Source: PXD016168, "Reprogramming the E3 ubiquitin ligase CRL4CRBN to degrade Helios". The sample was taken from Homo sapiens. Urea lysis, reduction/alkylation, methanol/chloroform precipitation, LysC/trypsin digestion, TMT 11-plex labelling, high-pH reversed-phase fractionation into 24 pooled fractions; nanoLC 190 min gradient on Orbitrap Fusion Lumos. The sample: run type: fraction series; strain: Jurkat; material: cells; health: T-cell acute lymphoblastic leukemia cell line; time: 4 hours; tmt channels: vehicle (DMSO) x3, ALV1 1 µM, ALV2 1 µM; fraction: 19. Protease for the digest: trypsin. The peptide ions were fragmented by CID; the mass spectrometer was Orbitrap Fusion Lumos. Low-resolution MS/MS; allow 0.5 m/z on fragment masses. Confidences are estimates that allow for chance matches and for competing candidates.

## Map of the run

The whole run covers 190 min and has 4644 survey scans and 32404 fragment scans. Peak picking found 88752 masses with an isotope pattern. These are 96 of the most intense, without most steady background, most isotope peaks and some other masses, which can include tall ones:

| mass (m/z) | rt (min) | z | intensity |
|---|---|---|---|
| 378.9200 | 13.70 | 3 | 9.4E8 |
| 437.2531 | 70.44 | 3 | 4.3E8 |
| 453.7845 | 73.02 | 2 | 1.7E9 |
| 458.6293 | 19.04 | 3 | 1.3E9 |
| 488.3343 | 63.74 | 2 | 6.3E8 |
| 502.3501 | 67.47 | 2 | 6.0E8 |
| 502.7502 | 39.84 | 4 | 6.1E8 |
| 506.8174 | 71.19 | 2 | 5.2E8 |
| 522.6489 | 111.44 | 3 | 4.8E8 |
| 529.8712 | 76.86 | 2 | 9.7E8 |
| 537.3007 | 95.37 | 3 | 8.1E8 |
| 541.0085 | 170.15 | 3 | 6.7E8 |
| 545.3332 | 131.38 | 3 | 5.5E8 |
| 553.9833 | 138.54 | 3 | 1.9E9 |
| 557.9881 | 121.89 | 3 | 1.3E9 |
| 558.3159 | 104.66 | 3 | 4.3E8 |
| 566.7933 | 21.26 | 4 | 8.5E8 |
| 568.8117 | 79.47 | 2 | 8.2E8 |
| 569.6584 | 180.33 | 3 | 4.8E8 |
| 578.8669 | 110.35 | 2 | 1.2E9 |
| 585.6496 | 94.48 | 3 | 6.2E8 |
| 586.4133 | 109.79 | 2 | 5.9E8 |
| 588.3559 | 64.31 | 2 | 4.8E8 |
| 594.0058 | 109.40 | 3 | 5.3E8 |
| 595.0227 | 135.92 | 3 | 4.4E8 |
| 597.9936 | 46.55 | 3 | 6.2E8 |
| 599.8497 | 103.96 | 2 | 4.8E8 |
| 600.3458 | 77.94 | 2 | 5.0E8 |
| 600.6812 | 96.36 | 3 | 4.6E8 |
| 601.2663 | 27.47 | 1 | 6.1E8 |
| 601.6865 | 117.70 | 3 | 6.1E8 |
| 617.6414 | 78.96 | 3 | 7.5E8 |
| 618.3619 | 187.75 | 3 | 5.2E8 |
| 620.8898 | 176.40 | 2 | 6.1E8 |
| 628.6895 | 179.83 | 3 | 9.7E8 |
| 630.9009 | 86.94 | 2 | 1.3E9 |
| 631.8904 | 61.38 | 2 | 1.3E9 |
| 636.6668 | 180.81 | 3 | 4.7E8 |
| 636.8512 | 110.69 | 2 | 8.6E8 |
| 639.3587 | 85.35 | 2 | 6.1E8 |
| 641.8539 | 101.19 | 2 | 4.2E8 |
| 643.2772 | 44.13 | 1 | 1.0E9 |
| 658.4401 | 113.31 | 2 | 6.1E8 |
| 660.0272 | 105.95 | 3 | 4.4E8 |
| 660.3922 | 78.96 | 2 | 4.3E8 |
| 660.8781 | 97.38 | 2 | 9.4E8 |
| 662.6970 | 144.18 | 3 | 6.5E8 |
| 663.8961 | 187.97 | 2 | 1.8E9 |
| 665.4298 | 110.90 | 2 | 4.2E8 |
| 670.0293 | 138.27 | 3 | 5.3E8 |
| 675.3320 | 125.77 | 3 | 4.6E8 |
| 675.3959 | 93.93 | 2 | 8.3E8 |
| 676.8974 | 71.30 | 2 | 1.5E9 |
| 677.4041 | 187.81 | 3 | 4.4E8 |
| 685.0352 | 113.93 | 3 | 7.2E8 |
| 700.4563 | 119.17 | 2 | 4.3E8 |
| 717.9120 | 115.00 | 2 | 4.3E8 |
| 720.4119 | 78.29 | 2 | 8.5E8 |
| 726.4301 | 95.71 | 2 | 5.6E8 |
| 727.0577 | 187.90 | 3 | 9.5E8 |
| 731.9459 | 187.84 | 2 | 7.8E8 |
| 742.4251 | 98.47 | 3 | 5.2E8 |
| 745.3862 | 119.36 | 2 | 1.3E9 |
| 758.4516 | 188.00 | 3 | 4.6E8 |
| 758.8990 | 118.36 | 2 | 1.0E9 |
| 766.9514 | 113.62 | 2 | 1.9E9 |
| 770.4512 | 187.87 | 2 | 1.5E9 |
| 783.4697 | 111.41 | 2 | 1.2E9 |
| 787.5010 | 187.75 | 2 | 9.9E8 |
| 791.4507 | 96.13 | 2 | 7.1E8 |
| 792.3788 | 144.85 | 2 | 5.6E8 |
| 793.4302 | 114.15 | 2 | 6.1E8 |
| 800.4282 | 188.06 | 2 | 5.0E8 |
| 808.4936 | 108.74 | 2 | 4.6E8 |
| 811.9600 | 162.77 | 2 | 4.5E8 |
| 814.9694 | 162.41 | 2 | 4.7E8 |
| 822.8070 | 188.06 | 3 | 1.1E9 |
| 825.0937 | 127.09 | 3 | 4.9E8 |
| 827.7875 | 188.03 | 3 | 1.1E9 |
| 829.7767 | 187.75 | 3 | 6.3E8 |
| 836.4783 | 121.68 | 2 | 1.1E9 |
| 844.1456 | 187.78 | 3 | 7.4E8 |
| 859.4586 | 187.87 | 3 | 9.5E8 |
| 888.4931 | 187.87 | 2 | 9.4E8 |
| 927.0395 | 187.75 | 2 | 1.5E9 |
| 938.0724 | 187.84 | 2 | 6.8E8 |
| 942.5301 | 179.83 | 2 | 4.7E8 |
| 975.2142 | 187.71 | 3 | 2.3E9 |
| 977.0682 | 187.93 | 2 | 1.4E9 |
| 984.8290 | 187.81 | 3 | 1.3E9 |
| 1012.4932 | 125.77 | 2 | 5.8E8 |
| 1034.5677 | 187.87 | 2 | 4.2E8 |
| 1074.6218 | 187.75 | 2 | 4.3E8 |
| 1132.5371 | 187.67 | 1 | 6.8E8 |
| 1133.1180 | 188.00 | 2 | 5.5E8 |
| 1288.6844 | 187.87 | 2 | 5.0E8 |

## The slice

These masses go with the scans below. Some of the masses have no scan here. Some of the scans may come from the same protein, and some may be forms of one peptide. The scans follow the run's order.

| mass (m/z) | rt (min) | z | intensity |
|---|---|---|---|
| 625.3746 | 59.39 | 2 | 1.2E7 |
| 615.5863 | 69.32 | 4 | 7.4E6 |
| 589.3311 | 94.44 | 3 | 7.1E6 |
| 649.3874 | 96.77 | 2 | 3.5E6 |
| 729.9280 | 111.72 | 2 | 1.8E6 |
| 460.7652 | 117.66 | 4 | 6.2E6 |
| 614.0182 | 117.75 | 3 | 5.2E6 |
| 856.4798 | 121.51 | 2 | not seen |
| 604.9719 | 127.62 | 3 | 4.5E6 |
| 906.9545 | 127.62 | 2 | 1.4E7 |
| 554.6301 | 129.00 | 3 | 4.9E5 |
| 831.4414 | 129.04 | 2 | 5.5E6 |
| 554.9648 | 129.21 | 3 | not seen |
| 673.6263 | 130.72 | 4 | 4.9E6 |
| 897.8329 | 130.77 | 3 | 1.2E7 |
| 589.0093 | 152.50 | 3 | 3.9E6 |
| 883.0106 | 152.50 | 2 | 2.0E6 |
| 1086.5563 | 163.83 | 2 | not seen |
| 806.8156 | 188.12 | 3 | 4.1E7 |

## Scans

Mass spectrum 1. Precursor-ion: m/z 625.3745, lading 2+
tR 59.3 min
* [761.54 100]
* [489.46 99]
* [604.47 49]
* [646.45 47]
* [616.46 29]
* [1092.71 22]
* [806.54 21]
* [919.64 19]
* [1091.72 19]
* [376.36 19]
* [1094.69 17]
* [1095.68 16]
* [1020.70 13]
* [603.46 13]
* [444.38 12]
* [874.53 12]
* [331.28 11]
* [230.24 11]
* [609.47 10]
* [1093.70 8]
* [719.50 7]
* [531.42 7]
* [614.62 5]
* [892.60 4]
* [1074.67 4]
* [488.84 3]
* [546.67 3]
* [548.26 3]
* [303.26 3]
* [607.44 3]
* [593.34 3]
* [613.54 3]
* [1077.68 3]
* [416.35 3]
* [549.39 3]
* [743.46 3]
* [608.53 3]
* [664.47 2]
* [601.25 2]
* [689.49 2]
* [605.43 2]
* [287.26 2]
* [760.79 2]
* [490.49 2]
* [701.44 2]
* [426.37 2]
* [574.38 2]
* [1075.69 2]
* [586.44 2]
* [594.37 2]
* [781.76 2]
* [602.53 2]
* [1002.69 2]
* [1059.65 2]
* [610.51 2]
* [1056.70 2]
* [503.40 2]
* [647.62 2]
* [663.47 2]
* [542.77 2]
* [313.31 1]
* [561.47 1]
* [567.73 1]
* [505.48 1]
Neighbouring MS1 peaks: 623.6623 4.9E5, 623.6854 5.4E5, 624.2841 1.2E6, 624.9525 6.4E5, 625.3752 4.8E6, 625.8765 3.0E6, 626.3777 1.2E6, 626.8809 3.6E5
Interpreted peaks: 303.26 a1, 331.28 b1, 376.36 y1, 416.35 a2, 426.37 b2-H2O, 444.38 b2, 489.46 y2, 490.49 y2 13C, 531.42 b3, 604.47 y3, 605.43 y3 13C, 616.46 p-H2O^2, 646.45 b4, 647.62 b4 13C, 701.44 y4-H2O, 719.50 y4, 743.46 b5-H2O, 761.54 b5, 806.54 y5, 874.53 b6, 919.64 y6
Peptide: (tmt)-TLSDDIK(tmt)
Confidence: very high, 99%
Close rivals: none
From: Arginyl-tRNA--protein transferase 1 (ATE1, O95260)

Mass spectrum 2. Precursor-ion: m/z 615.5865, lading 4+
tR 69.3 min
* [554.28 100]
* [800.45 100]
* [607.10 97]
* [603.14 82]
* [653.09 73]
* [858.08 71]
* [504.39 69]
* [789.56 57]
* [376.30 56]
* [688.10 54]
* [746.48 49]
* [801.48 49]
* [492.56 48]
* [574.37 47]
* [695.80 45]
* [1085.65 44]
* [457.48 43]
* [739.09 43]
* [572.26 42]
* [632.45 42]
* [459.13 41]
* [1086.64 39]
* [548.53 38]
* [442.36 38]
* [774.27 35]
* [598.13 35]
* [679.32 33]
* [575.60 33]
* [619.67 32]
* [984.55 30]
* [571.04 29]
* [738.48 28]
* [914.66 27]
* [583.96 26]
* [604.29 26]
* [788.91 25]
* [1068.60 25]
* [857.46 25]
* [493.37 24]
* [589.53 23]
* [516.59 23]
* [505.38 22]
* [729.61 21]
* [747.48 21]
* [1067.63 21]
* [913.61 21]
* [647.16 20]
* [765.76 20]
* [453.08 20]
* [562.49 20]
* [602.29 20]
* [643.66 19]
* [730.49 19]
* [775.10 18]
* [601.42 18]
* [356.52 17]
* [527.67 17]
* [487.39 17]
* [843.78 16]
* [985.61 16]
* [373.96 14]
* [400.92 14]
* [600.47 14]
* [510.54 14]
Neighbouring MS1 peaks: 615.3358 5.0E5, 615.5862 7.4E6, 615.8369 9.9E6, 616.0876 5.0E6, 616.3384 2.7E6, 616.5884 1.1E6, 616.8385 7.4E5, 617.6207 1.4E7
Interpreted peaks: 373.96 y4^2, 376.30 y1, 459.13 y10^3, 487.39 y2-NH3, 504.39 y2, 505.38 y2 13C, 516.59 y12^3, 554.28 y13^3, 571.04 y8^2, 574.37 b3, 619.67 y9^2, 632.45 y3, 653.09 y16^3 or b16^3, 688.10 y10^2, 738.48 y11^2, 746.48 y4, 747.48 y4 13C, 774.27 y12^2, 788.91 b13^2, 800.45 b5, 801.48 b5 13C, 857.46 b14^2, 913.61 b6, 914.66 b15^2, 984.55 b7, 985.61 b7 13C, 1067.63 b8-H2O, 1085.65 b8
Peptide: (tmt)-SWAPEIATHPSGLHNQQK(tmt)
Confidence: very high, 99%
Close rivals: none
From: Ninein (NIN, Q8N4C6)

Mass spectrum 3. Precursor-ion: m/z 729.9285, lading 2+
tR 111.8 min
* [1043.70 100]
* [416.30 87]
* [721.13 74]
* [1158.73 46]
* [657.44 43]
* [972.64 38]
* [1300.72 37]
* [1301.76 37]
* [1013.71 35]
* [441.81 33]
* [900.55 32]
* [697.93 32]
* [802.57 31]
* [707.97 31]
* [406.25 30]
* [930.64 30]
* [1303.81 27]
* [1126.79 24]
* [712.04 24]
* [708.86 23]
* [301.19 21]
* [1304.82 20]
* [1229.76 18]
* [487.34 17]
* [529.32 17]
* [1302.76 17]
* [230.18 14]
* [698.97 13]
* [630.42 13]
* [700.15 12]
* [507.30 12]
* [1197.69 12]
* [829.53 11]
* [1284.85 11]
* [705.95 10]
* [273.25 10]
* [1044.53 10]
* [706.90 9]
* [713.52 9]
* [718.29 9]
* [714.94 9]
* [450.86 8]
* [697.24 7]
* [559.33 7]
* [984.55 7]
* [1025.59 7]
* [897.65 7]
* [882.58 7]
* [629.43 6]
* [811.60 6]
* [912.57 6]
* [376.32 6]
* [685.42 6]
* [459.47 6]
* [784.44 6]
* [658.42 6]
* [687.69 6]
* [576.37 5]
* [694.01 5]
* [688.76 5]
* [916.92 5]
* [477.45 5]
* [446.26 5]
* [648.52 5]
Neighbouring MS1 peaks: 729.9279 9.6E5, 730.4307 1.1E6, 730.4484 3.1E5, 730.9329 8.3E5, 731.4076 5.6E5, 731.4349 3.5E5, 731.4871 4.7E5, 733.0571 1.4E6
Interpreted peaks: 273.25 a1, 301.19 b1, 416.30 b2, 446.26 y4, 529.32 b3, 559.33 y5, 629.43 a4, 630.42 y6, 657.44 b4, 658.42 b4 13C, 713.52 y7-H2O, 721.13 p-H2O^2, 784.44 y8-H2O, 802.57 y8, 811.60 b6-H2O, 829.53 b6, 882.58 b7-H2O, 900.55 b7, 912.57 y9-H2O, 930.64 y9, 1013.71 b8, 1025.59 y10-H2O, 1043.70 y10, 1044.53 y10 13C, 1126.79 b9, 1158.73 y11, 1197.69 b10, 1284.85 b11
Peptide: (tmt)-ADLQATALLASR
Confidence: very high, 99%
Close rivals: none
From: Piezo-type mechanosensitive ion channel component 1 (PIEZO1, Q92508)

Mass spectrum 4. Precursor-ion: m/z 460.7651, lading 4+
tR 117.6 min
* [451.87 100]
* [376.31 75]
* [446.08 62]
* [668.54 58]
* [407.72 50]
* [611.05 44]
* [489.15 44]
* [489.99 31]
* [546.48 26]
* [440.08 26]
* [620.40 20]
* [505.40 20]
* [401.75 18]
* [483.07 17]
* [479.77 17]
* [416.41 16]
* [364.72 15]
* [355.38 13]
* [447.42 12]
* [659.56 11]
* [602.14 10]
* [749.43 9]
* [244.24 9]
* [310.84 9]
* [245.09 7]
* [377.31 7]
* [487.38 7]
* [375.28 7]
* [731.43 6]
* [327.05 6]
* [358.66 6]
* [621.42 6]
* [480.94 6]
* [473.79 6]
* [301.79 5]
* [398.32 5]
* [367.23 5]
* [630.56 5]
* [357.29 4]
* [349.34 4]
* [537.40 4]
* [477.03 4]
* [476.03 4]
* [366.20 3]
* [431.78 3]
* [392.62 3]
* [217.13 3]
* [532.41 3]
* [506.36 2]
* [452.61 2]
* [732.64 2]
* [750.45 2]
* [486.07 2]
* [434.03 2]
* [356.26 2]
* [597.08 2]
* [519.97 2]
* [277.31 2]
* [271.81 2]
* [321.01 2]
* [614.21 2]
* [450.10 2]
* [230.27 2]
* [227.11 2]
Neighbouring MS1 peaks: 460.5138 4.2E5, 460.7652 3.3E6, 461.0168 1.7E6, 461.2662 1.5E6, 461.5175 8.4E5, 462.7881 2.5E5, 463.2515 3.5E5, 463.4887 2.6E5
Interpreted peaks: 310.84 y3^2, 364.72 b7^3, 367.23 b1, 376.31 y1, 377.31 y1 13C, 416.41 b5^2, 431.78 y5^2, 446.08 b9^3, 487.38 y2-H2O, 489.15 b10^3, 505.40 y2, 506.36 y2 13C, 546.48 b7^2, 611.05 b8^2, 620.40 y3, 621.42 y3 13C, 630.56 y8^2, 659.56 b9-H2O^2, 668.54 b9^2, 731.43 y4-H2O, 749.43 y4, 750.45 y4 13C
Peptide: (tmt)-HTLLHFLEDEK(tmt)
Confidence: very high, 99%
Close rivals: none
From: Translocation protein SEC63 homolog (SEC63, Q9UGP8)

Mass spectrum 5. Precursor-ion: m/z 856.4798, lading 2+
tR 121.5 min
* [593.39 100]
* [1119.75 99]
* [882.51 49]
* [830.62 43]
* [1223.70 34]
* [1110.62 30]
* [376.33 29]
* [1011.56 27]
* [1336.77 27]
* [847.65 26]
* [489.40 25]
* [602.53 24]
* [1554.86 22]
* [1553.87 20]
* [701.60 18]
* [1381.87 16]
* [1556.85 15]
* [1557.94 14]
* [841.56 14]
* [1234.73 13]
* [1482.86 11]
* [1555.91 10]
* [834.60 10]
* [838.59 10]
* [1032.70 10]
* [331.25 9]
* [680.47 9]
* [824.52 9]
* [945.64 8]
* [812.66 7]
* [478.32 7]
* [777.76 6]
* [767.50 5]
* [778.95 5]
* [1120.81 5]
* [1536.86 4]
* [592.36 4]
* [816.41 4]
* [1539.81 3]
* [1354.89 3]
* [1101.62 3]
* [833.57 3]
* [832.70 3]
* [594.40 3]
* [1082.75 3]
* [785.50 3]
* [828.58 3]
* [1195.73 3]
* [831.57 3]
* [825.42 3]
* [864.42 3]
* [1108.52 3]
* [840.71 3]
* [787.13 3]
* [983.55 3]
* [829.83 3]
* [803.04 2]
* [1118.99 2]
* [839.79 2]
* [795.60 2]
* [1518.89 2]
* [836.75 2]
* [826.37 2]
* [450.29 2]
Interpreted peaks: 331.25 b1, 376.33 y1, 450.29 a2, 478.32 b2, 489.40 y2, 593.39 b3, 594.40 b3 13C, 602.53 y3, 680.47 b4, 701.60 y4, 767.50 b5, 812.66 y5-H2O, 830.62 y5, 831.57 y5 13C, 847.65 p-H2O^2, 864.42 b6-H2O, 882.51 b6, 945.64 y6, 983.55 a7, 1011.56 b7, 1032.70 y7, 1101.62 y8-H2O, 1110.62 b8, 1119.75 y8, 1120.81 y8 13C, 1195.73 a9, 1223.70 b9, 1234.73 y9, 1336.77 b10, 1381.87 y10
Peptide: (tmt)-TFDSSDEVILK(tmt)
Confidence: very high, 99%
Close rivals: none
From: Histone lysine demethylase PHF8 (PHF8, Q9UPP1)

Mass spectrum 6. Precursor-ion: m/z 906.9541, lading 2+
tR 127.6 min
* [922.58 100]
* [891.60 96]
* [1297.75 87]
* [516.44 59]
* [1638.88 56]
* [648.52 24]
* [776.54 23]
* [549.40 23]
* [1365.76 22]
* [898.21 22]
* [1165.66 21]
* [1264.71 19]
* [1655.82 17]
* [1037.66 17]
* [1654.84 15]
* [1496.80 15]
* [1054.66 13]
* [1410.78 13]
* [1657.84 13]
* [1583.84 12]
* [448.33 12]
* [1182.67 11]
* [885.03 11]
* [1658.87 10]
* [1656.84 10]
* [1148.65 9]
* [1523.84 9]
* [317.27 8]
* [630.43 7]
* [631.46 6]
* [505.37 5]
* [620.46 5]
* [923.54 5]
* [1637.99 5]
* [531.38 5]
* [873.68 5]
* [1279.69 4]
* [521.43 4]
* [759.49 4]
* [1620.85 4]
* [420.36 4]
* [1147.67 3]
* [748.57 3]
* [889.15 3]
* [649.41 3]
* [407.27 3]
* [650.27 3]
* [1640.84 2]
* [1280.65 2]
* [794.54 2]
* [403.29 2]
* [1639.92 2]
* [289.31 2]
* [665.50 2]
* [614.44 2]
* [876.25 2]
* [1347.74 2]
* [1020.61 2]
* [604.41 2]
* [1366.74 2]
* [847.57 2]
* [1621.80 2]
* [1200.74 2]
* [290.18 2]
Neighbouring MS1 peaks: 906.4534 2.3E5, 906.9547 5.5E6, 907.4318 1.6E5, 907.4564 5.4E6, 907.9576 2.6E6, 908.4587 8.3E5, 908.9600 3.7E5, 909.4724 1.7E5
Interpreted peaks: 289.31 a1, 317.27 b1, 403.29 y3, 420.36 a2, 448.33 b2, 516.44 y4, 521.43 a3, 531.38 b3-H2O, 549.40 b3, 614.44 y5-NH3, 620.46 a4, 630.43 b4-H2O, 648.52 b4, 649.41 b4 13C, 748.57 a5, 776.54 b5, 873.68 b6-H2O, 891.60 b6, 898.21 p-H2O^2, 922.58 y7, 923.54 y7 13C, 1020.61 y8-NH3, 1037.66 y8, 1054.66 b7, 1147.67 y9-H2O, 1148.65 y9-NH3, 1165.66 y9, 1182.67 b8, 1264.71 y10, 1279.69 b9-H2O, 1297.75 b9, 1347.74 y11-H2O, 1365.76 y11, 1366.74 y11 13C, 1410.78 b10, 1496.80 y12, 1523.84 b11, 1620.85 b12-H2O, 1638.88 b12, 1639.92 b12 13C
Peptide: (tmt)-SMTVQDYQDLIDR
Confidence: very high, 99%
Close rivals: none
From: Arginyl-tRNA--protein transferase 1 (ATE1, O95260)

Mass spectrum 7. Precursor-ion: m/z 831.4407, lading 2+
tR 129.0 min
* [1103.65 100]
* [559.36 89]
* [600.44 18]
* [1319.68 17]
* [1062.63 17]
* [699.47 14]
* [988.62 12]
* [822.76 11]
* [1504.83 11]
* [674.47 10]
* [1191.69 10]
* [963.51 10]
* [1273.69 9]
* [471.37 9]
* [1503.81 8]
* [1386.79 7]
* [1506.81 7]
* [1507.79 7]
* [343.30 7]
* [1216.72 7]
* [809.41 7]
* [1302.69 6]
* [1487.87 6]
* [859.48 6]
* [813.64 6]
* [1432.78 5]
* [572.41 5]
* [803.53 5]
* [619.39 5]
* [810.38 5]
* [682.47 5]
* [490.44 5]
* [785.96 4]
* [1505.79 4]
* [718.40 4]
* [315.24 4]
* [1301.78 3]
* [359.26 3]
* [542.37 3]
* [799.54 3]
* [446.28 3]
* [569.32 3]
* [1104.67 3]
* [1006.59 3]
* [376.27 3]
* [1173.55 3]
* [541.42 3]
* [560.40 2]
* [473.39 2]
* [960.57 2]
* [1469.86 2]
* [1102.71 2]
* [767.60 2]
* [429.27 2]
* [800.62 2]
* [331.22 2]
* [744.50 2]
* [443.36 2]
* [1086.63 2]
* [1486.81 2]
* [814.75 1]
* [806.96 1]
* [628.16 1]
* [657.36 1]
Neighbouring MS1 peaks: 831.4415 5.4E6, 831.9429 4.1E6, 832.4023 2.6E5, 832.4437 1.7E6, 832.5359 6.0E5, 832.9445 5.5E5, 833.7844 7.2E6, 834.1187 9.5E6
Interpreted peaks: 315.24 a1, 343.30 b1, 429.27 y4-NH3, 443.36 a2, 446.28 y4, 471.37 b2, 541.42 y5-H2O, 542.37 y5-NH3, 559.36 y5, 560.40 y5 13C, 572.41 a3, 600.44 b3, 674.47 y6, 682.47 b4-NH3, 699.47 b4, 803.53 y7, 822.76 p-H2O^2, 859.48 b5, 960.57 a6, 963.51 y8, 988.62 b6, 1062.63 y9, 1103.65 b7, 1104.67 b7 13C, 1173.55 y10-H2O, 1191.69 y10, 1216.72 b8, 1273.69 b9, 1301.78 y11-H2O, 1302.69 y11-NH3, 1319.68 y11, 1386.79 b10, 1469.86 b11-H2O, 1487.87 b11
Peptide: (tmt)-LQEVC(cam)EDLGITR
Confidence: very high, 99%
Close rivals: none
From: Ninein (NIN, Q8N4C6)

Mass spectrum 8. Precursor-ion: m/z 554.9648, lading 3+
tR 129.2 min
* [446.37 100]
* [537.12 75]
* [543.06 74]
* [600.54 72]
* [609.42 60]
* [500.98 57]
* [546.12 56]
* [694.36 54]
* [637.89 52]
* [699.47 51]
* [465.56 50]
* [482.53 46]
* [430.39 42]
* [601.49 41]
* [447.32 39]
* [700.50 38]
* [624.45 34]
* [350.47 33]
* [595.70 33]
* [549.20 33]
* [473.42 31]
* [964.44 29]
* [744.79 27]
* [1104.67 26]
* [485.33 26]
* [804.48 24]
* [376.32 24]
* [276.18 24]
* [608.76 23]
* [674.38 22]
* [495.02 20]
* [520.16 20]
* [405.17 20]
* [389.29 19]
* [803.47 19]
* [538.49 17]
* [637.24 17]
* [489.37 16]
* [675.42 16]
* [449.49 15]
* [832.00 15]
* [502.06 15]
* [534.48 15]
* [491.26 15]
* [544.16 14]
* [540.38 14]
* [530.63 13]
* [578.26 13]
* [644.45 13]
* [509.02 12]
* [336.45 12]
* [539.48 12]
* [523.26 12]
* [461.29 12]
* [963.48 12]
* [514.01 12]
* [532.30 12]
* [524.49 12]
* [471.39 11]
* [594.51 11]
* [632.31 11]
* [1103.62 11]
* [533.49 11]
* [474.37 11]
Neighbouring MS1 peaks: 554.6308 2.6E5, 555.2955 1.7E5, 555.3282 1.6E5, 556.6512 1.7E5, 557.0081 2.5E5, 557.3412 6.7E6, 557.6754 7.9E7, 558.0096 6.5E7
Interpreted peaks: 276.18 y2, 389.29 y3, 446.37 y4, 447.32 y4 13C, 471.39 b2, 482.53 y8^2, 495.02 b6^2, 600.54 b3, 608.76 b8^2, 674.38 y6, 694.36 b10^2, 699.47 b4, 744.79 b11^2, 803.47 y7, 963.48 y8, 1103.62 b7
Peptide: (tmt)-LQEVC(cam)EDLGITR via the M+1 peak
Confidence: very high, 99%
Close rivals: none
From: Ninein (NIN, Q8N4C6)

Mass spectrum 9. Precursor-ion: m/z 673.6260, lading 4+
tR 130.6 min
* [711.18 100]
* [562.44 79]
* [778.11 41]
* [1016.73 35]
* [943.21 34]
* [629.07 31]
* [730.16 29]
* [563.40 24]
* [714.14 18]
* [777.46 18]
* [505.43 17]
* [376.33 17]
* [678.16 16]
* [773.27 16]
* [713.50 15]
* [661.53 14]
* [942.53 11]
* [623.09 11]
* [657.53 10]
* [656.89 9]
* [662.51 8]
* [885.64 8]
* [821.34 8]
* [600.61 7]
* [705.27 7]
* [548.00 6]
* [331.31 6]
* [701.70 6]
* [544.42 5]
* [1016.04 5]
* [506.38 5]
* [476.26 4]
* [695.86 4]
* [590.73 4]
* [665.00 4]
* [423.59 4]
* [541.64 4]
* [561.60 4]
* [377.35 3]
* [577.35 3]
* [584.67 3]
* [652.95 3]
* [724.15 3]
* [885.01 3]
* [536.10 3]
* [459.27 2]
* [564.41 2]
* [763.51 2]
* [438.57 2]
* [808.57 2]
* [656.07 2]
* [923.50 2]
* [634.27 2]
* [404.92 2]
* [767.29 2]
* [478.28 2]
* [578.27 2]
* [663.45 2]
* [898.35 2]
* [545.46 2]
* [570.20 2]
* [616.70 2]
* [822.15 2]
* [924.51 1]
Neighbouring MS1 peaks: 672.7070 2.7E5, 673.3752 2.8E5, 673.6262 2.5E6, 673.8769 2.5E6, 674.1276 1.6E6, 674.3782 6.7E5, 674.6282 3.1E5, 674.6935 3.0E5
Interpreted peaks: 331.31 y4^2, 376.33 y1, 377.35 y1 13C, 505.43 y2, 506.38 y2 13C, 544.42 y3-H2O, 545.46 y3-H2O 13C, 562.44 y3, 563.40 y3 13C, 656.89 b7^2, 661.53 y4, 662.51 y4 13C, 713.50 b8^2, 777.46 b9^2, 808.57 y5, 923.50 y6, 924.51 y6 13C, 942.53 b12^2 or b4
Peptide: (tmt)-K(tmt)EEPQELLQSQDFVGEK(tmt)
Confidence: very high, 99%
Close rivals: none
From: Arginyl-tRNA--protein transferase 1 (ATE1, O95260)

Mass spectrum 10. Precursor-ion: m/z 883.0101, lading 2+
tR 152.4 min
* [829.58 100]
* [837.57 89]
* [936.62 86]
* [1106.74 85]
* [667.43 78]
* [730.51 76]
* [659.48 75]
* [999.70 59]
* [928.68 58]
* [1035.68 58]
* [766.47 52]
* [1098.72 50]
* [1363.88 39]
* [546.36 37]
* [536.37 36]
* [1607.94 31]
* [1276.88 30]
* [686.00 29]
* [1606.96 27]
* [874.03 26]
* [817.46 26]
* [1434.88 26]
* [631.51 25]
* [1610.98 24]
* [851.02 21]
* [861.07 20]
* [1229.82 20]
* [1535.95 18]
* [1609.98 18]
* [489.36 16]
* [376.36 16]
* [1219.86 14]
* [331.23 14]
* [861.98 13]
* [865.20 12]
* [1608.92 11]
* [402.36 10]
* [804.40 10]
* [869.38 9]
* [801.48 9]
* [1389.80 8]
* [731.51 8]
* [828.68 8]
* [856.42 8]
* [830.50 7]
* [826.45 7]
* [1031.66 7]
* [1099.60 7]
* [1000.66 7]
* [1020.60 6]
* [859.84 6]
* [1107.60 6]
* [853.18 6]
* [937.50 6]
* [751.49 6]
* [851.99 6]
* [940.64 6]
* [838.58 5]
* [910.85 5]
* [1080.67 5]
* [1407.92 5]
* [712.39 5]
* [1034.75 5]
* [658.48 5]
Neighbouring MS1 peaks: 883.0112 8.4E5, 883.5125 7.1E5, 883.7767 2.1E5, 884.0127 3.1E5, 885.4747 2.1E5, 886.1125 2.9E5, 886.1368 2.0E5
Interpreted peaks: 331.23 b1, 376.36 y1, 402.36 b2, 489.36 b3, 536.37 y2, 546.36 b4, 631.51 a5, 659.48 b5, 667.43 y3, 712.39 b6-H2O, 730.51 b6, 731.51 b6 13C, 766.47 y4, 829.58 b7, 830.50 b7 13C, 837.57 y5, 838.58 y5 13C, 874.03 p-H2O^2, 928.68 b8, 936.62 y6, 937.50 y6 13C, 999.70 b9, 1000.66 b9 13C, 1035.68 y7, 1080.67 b10-H2O, 1098.72 b10, 1099.60 b10 13C, 1106.74 y8, 1107.60 y8 13C, 1219.86 y9, 1229.82 b11, 1276.88 y10, 1363.88 y11, 1389.80 b12, 1434.88 y12
Peptide: (tmt)-TASGIAVVAVMC(cam)K(tmt)
Confidence: very high, 99%
Close rivals: none
From: Elongator complex protein 3 (ELP3, Q9H9T3)

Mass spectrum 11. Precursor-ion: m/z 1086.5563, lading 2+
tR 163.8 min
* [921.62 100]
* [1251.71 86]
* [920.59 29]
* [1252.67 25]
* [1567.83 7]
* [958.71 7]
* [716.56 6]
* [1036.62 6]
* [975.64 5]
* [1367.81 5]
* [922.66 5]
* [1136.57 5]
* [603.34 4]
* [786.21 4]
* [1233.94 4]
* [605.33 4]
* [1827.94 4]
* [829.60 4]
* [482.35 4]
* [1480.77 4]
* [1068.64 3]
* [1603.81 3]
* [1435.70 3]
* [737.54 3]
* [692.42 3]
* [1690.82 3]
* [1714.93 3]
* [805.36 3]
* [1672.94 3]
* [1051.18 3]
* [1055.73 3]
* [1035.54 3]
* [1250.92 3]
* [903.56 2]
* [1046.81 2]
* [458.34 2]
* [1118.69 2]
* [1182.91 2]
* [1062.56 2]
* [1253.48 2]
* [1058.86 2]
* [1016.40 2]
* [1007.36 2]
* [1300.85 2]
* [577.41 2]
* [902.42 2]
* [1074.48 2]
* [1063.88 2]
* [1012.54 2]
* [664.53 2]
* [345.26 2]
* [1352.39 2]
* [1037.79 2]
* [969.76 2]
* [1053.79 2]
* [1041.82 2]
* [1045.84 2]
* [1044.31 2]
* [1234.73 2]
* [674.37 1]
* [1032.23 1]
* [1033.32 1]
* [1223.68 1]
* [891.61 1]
Interpreted peaks: 345.26 b1, 458.34 b2, 482.35 y4, 577.41 a3, 605.33 b3, 674.37 b4-H2O, 692.42 b4, 737.54 y7, 920.59 b6, 921.62 y9, 922.66 y9 13C, 1036.62 y10, 1037.79 y10 13C, 1118.69 b8-H2O, 1136.57 b8, 1251.71 b9, 1252.67 y12, 1253.48 y12 13C, 1367.81 y13, 1435.70 b11, 1480.77 y14, 1567.83 y15, 1603.81 b13, 1672.94 b14-H2O, 1690.82 b14, 1714.93 y16, 1827.94 y17
Peptide: (tmt)-DLFSLDSEDPSPASPPLR
Confidence: very high, 99%
Close rivals: none
From: PAXIP1-associated glutamate-rich protein 1 (PAGR1, Q9BTK6)

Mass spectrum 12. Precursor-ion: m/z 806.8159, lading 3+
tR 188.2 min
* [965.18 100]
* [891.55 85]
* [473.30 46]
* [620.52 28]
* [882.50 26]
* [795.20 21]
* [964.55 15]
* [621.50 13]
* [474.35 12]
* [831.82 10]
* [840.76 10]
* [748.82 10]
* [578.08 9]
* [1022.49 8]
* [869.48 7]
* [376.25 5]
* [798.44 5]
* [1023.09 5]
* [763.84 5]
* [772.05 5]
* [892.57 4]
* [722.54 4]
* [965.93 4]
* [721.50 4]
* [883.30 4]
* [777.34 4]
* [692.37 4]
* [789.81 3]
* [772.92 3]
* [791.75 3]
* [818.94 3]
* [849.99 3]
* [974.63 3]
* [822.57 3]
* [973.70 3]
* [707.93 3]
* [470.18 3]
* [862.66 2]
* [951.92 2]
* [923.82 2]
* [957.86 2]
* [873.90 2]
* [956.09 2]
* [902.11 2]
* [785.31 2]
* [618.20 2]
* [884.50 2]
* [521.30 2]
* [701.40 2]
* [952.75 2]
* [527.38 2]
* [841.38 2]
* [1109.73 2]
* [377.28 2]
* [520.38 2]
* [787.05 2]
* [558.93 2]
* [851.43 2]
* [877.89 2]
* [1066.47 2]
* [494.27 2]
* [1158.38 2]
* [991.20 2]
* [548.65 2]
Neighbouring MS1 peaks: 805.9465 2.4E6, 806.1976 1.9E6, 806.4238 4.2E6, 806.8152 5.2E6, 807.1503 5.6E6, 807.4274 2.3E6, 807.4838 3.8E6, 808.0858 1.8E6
Interpreted peaks: 376.25 y1, 473.30 y2, 474.35 y2 13C, 578.08 b8^2, 620.52 y3, 621.50 y3 13C, 721.50 y4, 748.82 b11^2, 822.57 y5, 840.76 b13-H2O^2, 964.55 b15-H2O^2, 973.70 b15^2, 1022.49 b16^2
Peptide: (tmt)-PLPVEYLIIDITTTFPK(tmt)
Confidence: high, 90%
Close rivals: none
From: Nuclear protein localization protein 4 homolog (NPLOC4, Q8TAT6)

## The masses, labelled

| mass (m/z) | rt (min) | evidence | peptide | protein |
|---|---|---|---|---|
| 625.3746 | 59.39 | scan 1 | (tmt)-TLSDDIK(tmt) | ATE1 |
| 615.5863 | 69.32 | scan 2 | (tmt)-SWAPEIATHPSGLHNQQK(tmt) | NIN |
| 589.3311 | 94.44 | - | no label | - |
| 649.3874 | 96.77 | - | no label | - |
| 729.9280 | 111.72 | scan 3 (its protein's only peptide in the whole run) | (tmt)-ADLQATALLASR | PIEZO1 (rests on one peptide) |
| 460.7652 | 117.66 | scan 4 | (tmt)-HTLLHFLEDEK(tmt) | SEC63 |
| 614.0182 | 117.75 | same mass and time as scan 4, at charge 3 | (tmt)-HTLLHFLEDEK(tmt) | SEC63 |
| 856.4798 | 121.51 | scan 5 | (tmt)-TFDSSDEVILK(tmt) | PHF8 |
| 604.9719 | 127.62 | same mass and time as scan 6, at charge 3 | (tmt)-SMTVQDYQDLIDR | ATE1 |
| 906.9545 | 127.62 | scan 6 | (tmt)-SMTVQDYQDLIDR | ATE1 |
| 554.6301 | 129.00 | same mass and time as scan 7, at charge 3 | (tmt)-LQEVC(cam)EDLGITR | NIN |
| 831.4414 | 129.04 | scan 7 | (tmt)-LQEVC(cam)EDLGITR | NIN |
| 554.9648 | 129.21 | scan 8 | (tmt)-LQEVC(cam)EDLGITR via the M+1 peak | NIN |
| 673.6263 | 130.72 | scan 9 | (tmt)-K(tmt)EEPQELLQSQDFVGEK(tmt) | ATE1 |
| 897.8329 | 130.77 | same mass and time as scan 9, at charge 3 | (tmt)-K(tmt)EEPQELLQSQDFVGEK(tmt) | ATE1 |
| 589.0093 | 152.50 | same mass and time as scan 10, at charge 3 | (tmt)-TASGIAVVAVMC(cam)K(tmt) | ELP3 |
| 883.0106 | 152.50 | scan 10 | (tmt)-TASGIAVVAVMC(cam)K(tmt) | ELP3 |
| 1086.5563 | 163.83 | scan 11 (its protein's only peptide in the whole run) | (tmt)-DLFSLDSEDPSPASPPLR | PAGR1 (rests on one peptide) |
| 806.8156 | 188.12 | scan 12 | (tmt)-PLPVEYLIIDITTTFPK(tmt) | NPLOC4 |

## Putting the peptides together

- Scans 1, 6 and 9: 3 peptides of Arginyl-tRNA--protein transferase 1 (ATE1, O95260). These scans cover residues 41-53, 142-148 and 160-176 of its 518 residues.
- Scans 2, 7 and 8: 2 peptides of Ninein (NIN, Q8N4C6). These scans cover residues 187-198 and 1817-1834 of its 2090 residues.